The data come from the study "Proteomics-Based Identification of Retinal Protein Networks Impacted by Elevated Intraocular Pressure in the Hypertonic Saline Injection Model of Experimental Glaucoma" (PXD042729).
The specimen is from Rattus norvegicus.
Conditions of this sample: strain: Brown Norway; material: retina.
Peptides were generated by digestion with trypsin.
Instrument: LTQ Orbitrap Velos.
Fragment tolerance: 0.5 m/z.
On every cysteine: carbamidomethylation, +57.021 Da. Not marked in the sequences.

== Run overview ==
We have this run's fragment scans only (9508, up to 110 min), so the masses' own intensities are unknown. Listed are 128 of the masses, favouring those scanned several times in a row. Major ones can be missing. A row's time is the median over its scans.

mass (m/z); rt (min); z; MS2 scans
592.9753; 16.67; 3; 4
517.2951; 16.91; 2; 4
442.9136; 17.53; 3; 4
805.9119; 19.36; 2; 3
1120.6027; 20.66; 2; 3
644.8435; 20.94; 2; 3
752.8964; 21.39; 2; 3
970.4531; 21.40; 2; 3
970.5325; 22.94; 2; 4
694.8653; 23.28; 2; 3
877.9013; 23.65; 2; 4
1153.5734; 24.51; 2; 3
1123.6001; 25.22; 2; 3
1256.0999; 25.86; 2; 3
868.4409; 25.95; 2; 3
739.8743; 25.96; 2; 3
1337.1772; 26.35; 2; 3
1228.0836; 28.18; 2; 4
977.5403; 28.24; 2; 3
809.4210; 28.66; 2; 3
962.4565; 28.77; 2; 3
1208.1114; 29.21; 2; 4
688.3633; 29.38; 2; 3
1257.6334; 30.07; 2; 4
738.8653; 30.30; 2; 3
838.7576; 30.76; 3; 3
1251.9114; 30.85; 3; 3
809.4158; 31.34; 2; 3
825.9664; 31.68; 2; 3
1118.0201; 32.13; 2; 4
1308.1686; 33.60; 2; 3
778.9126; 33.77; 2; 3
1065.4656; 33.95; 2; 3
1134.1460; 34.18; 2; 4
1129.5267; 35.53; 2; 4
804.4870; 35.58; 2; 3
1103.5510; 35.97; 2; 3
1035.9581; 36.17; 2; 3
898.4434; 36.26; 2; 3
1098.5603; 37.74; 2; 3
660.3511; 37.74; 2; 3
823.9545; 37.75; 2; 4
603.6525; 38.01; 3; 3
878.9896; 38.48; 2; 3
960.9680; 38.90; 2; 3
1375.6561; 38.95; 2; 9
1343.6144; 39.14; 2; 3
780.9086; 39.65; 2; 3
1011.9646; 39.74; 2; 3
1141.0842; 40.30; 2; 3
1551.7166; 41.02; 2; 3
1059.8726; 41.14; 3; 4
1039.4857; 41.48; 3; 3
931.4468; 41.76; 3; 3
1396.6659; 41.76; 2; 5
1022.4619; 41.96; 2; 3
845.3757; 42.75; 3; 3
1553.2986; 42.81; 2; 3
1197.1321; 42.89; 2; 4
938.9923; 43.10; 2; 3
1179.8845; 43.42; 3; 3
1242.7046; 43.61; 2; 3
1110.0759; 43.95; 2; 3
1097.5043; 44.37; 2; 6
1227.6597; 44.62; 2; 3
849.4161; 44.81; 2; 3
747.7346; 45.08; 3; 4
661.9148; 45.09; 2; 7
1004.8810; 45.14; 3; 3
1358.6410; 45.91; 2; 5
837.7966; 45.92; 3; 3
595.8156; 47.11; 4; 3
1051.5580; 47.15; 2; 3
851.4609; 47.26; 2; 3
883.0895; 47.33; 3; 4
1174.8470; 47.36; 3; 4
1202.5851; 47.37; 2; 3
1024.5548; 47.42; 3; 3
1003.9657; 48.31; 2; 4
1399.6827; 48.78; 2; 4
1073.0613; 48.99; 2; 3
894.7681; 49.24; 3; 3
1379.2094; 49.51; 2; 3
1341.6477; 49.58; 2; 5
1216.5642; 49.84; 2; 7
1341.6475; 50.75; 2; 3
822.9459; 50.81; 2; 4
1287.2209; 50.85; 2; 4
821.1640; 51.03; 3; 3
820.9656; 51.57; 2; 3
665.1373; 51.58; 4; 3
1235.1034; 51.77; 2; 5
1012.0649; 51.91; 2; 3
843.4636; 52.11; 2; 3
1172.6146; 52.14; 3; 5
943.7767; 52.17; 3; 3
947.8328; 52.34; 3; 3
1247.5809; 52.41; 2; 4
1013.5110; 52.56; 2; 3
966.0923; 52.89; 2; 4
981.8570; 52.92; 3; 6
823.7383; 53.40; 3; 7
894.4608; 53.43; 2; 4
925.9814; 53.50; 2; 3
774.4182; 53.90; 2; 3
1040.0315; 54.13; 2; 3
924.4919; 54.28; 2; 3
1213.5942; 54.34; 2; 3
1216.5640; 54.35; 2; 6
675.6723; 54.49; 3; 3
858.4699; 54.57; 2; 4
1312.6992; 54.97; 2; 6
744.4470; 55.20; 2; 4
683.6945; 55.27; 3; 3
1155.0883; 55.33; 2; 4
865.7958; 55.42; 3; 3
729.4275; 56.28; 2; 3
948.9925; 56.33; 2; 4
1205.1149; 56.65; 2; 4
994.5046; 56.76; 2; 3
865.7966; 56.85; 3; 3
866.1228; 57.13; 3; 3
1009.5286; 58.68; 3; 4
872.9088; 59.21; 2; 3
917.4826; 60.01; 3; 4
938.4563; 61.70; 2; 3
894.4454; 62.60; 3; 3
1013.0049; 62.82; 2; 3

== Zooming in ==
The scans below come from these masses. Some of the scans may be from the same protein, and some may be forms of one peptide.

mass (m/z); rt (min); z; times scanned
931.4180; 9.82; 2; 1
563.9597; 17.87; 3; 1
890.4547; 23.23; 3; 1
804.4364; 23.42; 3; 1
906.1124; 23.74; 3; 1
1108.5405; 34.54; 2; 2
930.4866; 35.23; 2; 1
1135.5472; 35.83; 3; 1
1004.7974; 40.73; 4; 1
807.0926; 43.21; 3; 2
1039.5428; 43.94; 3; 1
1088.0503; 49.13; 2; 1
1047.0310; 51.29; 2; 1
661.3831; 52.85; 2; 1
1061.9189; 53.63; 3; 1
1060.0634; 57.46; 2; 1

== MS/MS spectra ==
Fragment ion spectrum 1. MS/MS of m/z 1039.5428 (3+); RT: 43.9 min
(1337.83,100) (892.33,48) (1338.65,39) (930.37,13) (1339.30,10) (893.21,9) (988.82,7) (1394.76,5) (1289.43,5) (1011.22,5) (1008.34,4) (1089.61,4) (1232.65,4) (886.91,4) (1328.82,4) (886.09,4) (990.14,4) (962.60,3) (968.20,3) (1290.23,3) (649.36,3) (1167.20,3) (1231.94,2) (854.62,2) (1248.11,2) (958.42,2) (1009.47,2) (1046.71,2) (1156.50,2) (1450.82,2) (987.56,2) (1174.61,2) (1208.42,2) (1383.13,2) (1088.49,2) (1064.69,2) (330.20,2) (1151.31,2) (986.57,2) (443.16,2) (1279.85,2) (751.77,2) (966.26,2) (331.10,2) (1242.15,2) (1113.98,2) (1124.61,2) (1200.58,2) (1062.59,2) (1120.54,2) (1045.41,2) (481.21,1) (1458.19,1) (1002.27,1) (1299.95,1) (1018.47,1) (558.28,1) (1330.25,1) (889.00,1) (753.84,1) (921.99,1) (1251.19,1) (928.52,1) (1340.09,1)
Peptide matches:
* SELLPNDTASLGTTALQFHPAGPLQTPSPR, 90%
Peaks accounted for: 1337.83 is y26 2+, 892.33 is y26 3+, 930.37 is b18 2+, 988.82 is y19 2+, 1289.43 is y25 2+, 1328.82 is y26-H2O 2+, 990.14 is b19-H2O 2+, 1450.82 is y28 2+, 1174.61 is y23 2+

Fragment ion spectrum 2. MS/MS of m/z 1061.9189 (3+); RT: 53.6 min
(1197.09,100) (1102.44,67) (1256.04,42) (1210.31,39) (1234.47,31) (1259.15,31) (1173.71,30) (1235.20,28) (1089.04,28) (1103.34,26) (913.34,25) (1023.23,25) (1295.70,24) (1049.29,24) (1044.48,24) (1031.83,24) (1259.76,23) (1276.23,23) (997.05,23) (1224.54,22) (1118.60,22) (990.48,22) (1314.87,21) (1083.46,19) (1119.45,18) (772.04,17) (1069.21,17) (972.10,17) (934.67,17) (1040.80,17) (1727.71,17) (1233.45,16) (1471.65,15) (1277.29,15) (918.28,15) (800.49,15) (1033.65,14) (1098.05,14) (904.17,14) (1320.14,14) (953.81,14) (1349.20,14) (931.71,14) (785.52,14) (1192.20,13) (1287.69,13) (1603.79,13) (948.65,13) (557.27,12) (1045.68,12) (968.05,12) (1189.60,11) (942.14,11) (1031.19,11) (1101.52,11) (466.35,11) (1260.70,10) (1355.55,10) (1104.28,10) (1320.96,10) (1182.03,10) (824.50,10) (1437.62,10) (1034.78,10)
Peptide matches: no peptide assigned

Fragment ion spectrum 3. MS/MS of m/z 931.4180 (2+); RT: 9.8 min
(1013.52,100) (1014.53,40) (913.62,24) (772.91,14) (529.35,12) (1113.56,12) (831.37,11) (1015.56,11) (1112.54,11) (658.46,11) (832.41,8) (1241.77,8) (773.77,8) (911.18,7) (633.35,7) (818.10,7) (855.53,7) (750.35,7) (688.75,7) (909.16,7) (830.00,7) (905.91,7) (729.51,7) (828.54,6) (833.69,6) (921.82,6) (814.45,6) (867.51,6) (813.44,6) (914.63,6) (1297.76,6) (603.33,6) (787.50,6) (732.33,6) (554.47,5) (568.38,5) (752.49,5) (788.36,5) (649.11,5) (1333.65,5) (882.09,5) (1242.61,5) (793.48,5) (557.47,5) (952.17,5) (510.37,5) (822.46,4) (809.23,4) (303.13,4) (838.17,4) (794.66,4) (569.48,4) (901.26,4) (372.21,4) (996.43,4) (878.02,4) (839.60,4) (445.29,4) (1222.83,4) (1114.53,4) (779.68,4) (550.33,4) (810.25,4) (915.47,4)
Peptide matches:
* TSESSEEVPEEEPEKR, 90%
Peaks accounted for: 1013.52 is y8, 1014.53 is y8 13C, 772.91 is y13 2+, 529.35 is y4, 831.37 is b8-H2O, 1112.54 is y9, 658.46 is y5, 1241.77 is y10, 750.35 is b7, 729.51 is y12 2+, 603.33 is b6-H2O, 787.50 is y6, 732.33 is b7-H2O, 1333.65 is b12, 1242.61 is y10 13C, 303.13 is y2, 996.43 is y8-NH3

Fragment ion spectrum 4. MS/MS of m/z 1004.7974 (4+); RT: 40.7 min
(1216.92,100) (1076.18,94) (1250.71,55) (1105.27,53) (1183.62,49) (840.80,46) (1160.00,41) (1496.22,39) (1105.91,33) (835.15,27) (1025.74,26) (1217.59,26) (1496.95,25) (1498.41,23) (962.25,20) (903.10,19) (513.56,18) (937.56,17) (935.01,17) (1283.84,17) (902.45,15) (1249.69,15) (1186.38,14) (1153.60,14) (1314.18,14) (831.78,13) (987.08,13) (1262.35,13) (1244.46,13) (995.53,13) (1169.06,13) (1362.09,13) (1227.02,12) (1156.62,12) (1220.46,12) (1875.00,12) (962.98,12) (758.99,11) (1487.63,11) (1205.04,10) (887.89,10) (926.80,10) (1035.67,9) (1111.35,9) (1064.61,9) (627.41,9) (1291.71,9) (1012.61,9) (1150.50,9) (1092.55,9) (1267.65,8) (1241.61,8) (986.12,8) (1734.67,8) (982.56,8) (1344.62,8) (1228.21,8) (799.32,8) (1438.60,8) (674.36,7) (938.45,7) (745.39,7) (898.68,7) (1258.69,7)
Peptide matches:
* GIVVTAYSPLGSPDRPWAKPEDPSLLEDPRIKEIAAK, 90%
Peaks accounted for: 1216.92 is y33 3+, 1076.18 is y29 3+, 1105.27 is y30 3+, 840.80 is y15 2+, 1496.22 is b28 2+, 1025.74 is y9, 1217.59 is b23 2+, 513.56 is y9 2+, 1249.69 is y34 3+, 987.08 is y26 3+, 1169.06 is b22 2+, 1734.67 is b32-H2O 2+, 1438.60 is b27 2+, 674.36 is y18 3+

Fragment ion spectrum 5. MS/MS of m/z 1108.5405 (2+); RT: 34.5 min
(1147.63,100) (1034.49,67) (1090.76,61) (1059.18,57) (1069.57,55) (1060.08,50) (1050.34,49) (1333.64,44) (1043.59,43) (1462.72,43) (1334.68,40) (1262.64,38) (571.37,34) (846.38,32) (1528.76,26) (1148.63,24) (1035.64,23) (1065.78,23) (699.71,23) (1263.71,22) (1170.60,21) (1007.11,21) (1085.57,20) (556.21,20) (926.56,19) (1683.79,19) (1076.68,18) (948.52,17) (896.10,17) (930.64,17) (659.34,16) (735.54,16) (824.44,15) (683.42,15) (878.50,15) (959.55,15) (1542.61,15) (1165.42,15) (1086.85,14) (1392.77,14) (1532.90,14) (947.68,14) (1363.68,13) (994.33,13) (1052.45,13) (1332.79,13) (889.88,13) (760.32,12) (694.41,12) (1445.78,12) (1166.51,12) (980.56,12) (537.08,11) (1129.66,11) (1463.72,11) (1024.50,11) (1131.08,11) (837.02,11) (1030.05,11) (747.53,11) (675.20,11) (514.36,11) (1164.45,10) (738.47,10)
Peptide matches:
* LAYENYEADLSTFQGPGGKR, 99%
Peaks accounted for: 1147.63 is y11, 1034.49 is y10, 1069.57 is b9, 1333.64 is y13, 1462.72 is y14, 1334.68 is y13 13C, 1262.64 is y12, 571.37 is y6, 846.38 is y8, 1148.63 is y11 13C, 1035.64 is y10 13C, 1263.71 is y12 13C, 1165.42 is b10-NH3, 1052.45 is b9-NH3, 1166.51 is b10-NH3 13C, 1463.72 is y14 13C, 514.36 is y5, 1164.45 is b10-H2O

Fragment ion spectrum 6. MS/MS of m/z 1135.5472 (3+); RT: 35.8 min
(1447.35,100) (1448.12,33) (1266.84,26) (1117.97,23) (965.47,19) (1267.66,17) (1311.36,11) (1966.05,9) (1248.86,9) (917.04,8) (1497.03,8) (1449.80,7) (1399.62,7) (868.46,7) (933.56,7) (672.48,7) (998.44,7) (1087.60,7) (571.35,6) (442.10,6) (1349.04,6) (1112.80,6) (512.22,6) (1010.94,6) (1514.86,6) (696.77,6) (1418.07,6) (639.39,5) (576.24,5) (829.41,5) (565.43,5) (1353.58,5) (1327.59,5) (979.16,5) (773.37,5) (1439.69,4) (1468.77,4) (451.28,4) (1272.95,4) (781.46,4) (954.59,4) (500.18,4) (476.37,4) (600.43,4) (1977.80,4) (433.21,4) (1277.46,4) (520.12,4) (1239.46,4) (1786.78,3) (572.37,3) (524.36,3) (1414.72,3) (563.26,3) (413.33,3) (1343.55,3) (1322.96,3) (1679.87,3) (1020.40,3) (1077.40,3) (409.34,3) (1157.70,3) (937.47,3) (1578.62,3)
Peptide matches:
* LGIEVPTYSPNSSQVYNDICERPVDSTHAR, 90%
Peaks accounted for: 1447.35 is y25 2+, 1266.84 is y22 2+, 1117.97 is y19 2+, 965.47 is y25 3+, 917.04 is y15 2+, 1497.03 is y26 2+, 868.46 is b16 2+, 571.35 is y5, 512.22 is b5, 413.33 is b4

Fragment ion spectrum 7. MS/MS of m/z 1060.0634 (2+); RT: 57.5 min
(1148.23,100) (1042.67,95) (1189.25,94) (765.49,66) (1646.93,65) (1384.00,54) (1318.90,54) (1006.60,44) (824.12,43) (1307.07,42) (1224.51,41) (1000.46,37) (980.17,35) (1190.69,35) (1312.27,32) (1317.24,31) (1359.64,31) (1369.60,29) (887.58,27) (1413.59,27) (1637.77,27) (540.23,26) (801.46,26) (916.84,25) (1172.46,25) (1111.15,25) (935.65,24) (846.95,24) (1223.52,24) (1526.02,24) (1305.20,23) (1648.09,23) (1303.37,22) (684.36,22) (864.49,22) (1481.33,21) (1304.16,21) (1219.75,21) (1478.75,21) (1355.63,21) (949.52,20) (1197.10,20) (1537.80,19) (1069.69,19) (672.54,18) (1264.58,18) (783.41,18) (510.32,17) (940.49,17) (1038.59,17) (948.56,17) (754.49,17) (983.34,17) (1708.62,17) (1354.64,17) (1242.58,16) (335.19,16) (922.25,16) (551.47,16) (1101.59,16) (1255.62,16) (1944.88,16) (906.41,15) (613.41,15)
Peptide matches:
* MLVEPACGAALAAVYSGILGR, 99%
Peaks accounted for: 765.49 is y7, 1646.93 is y17, 1318.90 is y14, 1006.60 is y10, 824.12 is y17 2+, 1000.46 is b10, 1190.69 is y12, 801.46 is b7, 935.65 is y9, 1648.09 is y17 13C, 864.49 is y8, 1478.75 is y15, 783.41 is b7-H2O, 1354.64 is b14, 551.47 is y11-H2O 2+, 1255.62 is b13, 613.41 is a6

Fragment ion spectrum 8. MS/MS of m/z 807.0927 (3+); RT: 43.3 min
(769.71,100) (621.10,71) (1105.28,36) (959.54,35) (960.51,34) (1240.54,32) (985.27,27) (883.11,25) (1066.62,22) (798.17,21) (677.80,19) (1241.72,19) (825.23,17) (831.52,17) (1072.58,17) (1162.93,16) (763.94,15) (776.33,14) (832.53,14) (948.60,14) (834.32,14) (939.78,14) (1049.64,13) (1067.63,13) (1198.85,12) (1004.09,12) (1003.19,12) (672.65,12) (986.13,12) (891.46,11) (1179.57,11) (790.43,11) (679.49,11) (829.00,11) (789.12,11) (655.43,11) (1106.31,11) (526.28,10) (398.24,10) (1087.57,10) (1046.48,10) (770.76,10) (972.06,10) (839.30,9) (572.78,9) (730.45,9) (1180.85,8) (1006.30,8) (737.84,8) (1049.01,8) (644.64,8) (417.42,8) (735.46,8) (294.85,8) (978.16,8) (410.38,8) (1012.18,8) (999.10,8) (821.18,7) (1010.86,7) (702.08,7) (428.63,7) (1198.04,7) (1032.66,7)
Peptide matches:
* IPWEQVQGQLPALQDAGHLYR, 99%
Peaks accounted for: 769.71 is y20 3+ or y14 2+, 621.10 is y11 2+, 1105.28 is y19 2+, 959.54 is y8, 1240.54 is y11, 985.27 is b18 2+, 1066.62 is b9, 1241.72 is y11 13C, 831.52 is y7, 1072.58 is y9, 834.32 is y15 2+, 1067.63 is b9 13C, 1003.19 is y18-H2O 2+, 526.28 is b4, 735.46 is b6-H2O, 294.85 is y4 2+, 1012.18 is y18 2+, 1032.66 is b19-H2O 2+

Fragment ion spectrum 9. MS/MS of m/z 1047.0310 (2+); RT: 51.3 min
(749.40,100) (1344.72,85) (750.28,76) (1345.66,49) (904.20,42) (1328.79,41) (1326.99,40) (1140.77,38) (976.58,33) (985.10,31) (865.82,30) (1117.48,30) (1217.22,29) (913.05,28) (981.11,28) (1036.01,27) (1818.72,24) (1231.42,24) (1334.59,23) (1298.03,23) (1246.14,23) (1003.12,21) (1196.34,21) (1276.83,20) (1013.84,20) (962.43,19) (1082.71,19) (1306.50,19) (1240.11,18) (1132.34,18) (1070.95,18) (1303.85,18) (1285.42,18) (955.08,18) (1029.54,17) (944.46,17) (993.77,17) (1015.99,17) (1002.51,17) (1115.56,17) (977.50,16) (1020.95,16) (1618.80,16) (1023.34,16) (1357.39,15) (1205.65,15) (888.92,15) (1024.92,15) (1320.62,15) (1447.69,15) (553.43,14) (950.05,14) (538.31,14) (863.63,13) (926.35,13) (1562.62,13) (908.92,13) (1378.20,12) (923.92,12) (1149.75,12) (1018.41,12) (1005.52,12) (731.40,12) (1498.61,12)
Peptide matches:
* FLEQELEDINIPDVYGAK, 60%
* something unlisted, 40%
Peaks accounted for: 749.40 is y7, 1344.72 is b11, 1345.66 is b11 13C, 976.58 is y9, 1117.48 is b9, 1818.72 is b15, 1231.42 is b10, 977.50 is y9 13C, 731.40 is y7-H2O

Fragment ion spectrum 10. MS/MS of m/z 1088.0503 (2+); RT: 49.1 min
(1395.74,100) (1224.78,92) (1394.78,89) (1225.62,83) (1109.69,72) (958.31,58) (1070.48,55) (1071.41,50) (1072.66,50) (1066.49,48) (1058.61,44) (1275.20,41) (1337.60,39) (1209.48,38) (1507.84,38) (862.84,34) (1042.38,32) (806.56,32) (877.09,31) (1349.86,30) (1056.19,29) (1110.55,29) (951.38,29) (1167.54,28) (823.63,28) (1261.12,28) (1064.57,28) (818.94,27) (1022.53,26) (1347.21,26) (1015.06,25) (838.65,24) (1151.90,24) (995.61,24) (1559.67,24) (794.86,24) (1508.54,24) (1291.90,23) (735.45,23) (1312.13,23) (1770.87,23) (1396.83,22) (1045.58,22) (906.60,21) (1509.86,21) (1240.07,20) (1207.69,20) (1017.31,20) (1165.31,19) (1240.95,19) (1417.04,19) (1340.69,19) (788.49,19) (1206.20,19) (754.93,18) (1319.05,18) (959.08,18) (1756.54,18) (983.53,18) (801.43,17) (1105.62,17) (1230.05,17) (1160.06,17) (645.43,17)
Peptide matches:
* FLYDELGLDSTDAFEALKK, 99%
Peaks accounted for: 1224.78 is y11, 1394.78 is y13, 1225.62 is y11 13C, 1109.69 is y10, 958.31 is y17 2+, 1066.49 is b9, 1337.60 is y12, 1507.84 is y14, 806.56 is y7, 1110.55 is y10 13C, 951.38 is b8, 818.94 is y15 2+, 1022.53 is y9, 838.65 is b7, 735.45 is y6, 1207.69 is y11-NH3, 788.49 is y7-H2O

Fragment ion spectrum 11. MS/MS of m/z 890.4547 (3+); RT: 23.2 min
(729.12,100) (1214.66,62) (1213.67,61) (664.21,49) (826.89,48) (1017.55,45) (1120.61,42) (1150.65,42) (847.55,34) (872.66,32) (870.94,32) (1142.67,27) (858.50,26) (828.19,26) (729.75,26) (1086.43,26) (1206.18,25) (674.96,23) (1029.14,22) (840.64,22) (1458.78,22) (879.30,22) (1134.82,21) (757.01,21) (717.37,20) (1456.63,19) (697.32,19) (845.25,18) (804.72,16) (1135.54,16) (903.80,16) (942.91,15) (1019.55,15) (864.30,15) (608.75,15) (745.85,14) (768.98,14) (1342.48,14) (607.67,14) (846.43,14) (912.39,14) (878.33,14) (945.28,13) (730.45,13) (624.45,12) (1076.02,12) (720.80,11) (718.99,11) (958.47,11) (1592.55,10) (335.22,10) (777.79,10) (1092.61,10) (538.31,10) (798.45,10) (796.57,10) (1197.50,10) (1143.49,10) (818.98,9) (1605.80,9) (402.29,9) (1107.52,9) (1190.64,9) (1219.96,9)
Peptide matches:
* LQKQDGDRDSALEPVNGEVTDAALK, 99%
Peaks accounted for: 729.12 is b13 2+, 1214.66 is b11 or y23 2+, 1213.67 is y12, 664.21 is b12 2+, 826.89 is b15 2+, 1017.55 is y10, 1150.65 is y22 2+, 1086.43 is y21 2+, 1029.14 is y20 2+, 1134.82 is b21 2+, 757.01 is b21 3+, 717.37 is y7, 1456.63 is b13, 942.91 is y18 2+, 607.67 is y12 2+ or b11 2+, 912.39 is b17 2+, 777.79 is b14 2+, 402.29 is y4

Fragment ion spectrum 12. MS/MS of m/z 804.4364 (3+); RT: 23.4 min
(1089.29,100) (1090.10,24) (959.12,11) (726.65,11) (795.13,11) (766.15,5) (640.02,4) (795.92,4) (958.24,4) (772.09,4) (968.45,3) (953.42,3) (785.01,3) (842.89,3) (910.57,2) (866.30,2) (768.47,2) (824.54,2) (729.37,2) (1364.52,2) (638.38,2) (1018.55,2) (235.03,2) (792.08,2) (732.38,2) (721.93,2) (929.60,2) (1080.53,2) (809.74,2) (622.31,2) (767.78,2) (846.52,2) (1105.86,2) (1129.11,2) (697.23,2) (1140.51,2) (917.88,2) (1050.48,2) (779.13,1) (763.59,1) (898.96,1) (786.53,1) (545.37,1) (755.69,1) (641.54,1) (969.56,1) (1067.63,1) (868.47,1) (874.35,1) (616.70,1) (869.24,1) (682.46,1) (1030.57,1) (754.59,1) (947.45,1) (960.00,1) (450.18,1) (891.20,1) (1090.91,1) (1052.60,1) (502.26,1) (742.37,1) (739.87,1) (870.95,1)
Peptide matches:
* PHPYPALTPEQKKELADIAHR, 99%
Peaks accounted for: 1089.29 is y19 2+, 959.12 is y17 2+, 726.65 is y19 3+, 795.13 is y7, 958.24 is b17 2+, 772.09 is y20 3+, 910.57 is y16 2+, 235.03 is b2

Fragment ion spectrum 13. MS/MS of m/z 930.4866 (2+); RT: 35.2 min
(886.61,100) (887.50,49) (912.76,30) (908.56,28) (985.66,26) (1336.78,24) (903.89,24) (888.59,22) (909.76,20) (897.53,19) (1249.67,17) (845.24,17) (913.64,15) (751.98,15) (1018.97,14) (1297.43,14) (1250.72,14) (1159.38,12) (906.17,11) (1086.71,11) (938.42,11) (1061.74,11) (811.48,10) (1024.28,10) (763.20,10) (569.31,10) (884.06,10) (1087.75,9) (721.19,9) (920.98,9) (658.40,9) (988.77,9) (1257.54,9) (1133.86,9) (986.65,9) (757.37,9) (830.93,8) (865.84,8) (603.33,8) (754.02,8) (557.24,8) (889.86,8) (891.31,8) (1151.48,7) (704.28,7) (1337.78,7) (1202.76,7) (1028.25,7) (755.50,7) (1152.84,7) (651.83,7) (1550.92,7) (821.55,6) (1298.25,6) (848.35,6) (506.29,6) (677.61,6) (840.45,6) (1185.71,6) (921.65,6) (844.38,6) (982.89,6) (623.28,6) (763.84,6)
Peptide matches:
* TAYSTSYTVPMELLKR, 99%
Peaks accounted for: 886.61 is y7, 887.50 is y7 13C, 985.66 is y8, 1336.78 is y11, 1249.67 is y10, 1250.72 is y10 13C, 1086.71 is y9, 763.20 is y13 2+, 1087.75 is y9 13C, 658.40 is y5, 986.65 is y8 13C, 757.37 is b7-NH3, 1337.78 is y11 13C, 1202.76 is b11, 506.29 is b5-H2O, 921.65 is prec-H2O 2+

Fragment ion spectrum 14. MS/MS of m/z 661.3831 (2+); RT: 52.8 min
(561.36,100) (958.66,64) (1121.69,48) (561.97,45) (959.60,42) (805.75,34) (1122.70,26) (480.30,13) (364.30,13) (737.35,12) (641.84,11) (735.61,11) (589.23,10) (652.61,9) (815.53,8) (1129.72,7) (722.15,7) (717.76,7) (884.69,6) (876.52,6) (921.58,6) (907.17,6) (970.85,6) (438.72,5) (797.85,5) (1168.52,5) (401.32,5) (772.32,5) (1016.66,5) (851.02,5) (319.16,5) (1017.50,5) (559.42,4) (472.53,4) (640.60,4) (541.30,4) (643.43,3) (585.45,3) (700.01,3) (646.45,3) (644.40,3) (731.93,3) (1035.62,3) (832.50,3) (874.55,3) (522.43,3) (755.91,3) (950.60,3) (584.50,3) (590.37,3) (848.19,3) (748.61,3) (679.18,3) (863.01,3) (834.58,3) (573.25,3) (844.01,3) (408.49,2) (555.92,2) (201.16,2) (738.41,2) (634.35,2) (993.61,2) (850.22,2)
Peptide matches:
* TVYPEFLALLR, 99%
Peaks accounted for: 561.36 is y9 2+, 958.66 is y8, 1121.69 is y9, 959.60 is y8 13C, 1122.70 is y9 13C, 364.30 is b3, 737.35 is b6, 652.61 is prec-H2O 2+, 1129.72 is b10-H2O, 921.58 is b8, 401.32 is y3, 1016.66 is b9-H2O, 472.53 is y4, 585.45 is y5, 832.50 is b7-H2O, 590.37 is b5, 201.16 is b2, 738.41 is b6 13C

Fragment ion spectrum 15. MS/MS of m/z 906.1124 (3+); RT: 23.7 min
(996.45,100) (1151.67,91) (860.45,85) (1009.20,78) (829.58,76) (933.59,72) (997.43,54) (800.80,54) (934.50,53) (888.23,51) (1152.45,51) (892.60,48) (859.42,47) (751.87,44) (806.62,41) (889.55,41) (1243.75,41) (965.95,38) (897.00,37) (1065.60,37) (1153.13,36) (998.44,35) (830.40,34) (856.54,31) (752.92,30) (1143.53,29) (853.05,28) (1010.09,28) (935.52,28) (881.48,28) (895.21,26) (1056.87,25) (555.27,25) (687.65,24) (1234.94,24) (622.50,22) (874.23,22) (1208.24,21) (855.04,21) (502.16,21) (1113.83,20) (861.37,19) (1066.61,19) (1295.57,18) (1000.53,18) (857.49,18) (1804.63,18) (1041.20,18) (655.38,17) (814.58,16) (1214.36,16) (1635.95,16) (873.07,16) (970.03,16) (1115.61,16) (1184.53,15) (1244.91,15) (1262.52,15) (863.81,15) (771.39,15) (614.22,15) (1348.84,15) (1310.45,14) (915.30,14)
Peptide matches:
* VMALGDLSKPSDGAIEENEQQDNKK, 99%
Peaks accounted for: 1151.67 is y21 2+, 1009.20 is y18 2+, 829.58 is y23 3+, 751.87 is y13 2+, 889.55 is y7, 1243.75 is y23 2+, 965.95 is y17 2+, 1065.60 is y19 2+, 853.05 is y15 2+, 1208.24 is y22 2+, 970.03 is b19-H2O 2+, 915.30 is b9

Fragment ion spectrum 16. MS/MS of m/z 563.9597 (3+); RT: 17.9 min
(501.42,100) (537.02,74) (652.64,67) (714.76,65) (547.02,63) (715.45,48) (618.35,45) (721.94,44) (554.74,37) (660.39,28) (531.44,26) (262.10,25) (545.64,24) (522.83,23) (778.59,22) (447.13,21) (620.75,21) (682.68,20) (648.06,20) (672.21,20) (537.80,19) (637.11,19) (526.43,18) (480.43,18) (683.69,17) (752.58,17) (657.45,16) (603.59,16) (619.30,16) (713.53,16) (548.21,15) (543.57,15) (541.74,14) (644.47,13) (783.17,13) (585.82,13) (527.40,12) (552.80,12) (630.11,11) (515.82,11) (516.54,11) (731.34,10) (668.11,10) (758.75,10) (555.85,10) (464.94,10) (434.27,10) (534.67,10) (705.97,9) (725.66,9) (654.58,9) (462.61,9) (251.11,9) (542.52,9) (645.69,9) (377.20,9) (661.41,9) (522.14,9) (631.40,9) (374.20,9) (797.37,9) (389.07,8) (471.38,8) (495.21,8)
Peptide matches:
* STHGGKIDYIAGLDSR, 99%
Peaks accounted for: 501.42 is y14 3+, 537.02 is b10 2+, 714.76 is b14 2+, 547.02 is y5, 618.35 is y6, 262.10 is y2, 480.43 is b9 2+, 657.45 is b13 2+, 619.30 is y6 13C, 548.21 is y5 13C, 731.34 is y7, 654.58 is y12 2+, 377.20 is y3

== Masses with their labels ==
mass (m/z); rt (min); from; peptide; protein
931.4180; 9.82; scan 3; TSESSEEVPEEEPEKR; Fam169a
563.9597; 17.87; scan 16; STHGGKIDYIAGLDSR; Aprt
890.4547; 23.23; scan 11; LQKQDGDRDSALEPVNGEVTDAALK; Fam169a
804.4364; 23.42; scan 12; PHPYPALTPEQKKELADIAHR; Aldoa
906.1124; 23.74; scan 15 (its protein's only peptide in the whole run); VMALGDLSKPSDGAIEENEQQDNKK; Slc24a1 (rests on one peptide)
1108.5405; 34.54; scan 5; LAYENYEADLSTFQGPGGKR; Ctbp2
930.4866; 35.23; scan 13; TAYSTSYTVPMELLKR; Ctbp2 (or a close relative)
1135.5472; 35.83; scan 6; LGIEVPTYSPNSSQVYNDICERPVDSTHAR; Ctbp2
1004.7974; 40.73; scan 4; GIVVTAYSPLGSPDRPWAKPEDPSLLEDPRIKEIAAK; Akr1b1
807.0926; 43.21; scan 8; IPWEQVQGQLPALQDAGHLYR; Ctbp2
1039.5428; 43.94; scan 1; SELLPNDTASLGTTALQFHPAGPLQTPSPR; Ctbp2 (or a close relative)
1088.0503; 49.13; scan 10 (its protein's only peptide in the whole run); FLYDELGLDSTDAFEALKK; Prepl (rests on one peptide)
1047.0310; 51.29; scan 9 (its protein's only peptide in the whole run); FLEQELEDINIPDVYGAK (uncertain); Pltp, if the peptide is right (rests on one peptide)
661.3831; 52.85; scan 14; TVYPEFLALLR; Ctbp2
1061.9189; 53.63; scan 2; unknown; -
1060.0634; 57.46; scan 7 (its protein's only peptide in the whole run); MLVEPACGAALAAVYSGILGR; Sdsl (rests on one peptide)

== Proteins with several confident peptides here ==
- Scans 1, 5, 6, 8, 13 and 14: 6 peptides of Isoform 2 of C-terminal-binding protein 2 (Ctbp2, Q9EQH5-2). These scans cover residues 138-158, 190-219, 262-292, 370-399 and 480-495 of its 988 residues. 2 of the peptides could also come from a close relative.
- Scans 3 and 11: 2 peptides of Family with sequence similarity 169, member A (Fam169a, A0A8I6G2A6). These scans cover residues 376-391 and 414-438 of its 666 residues.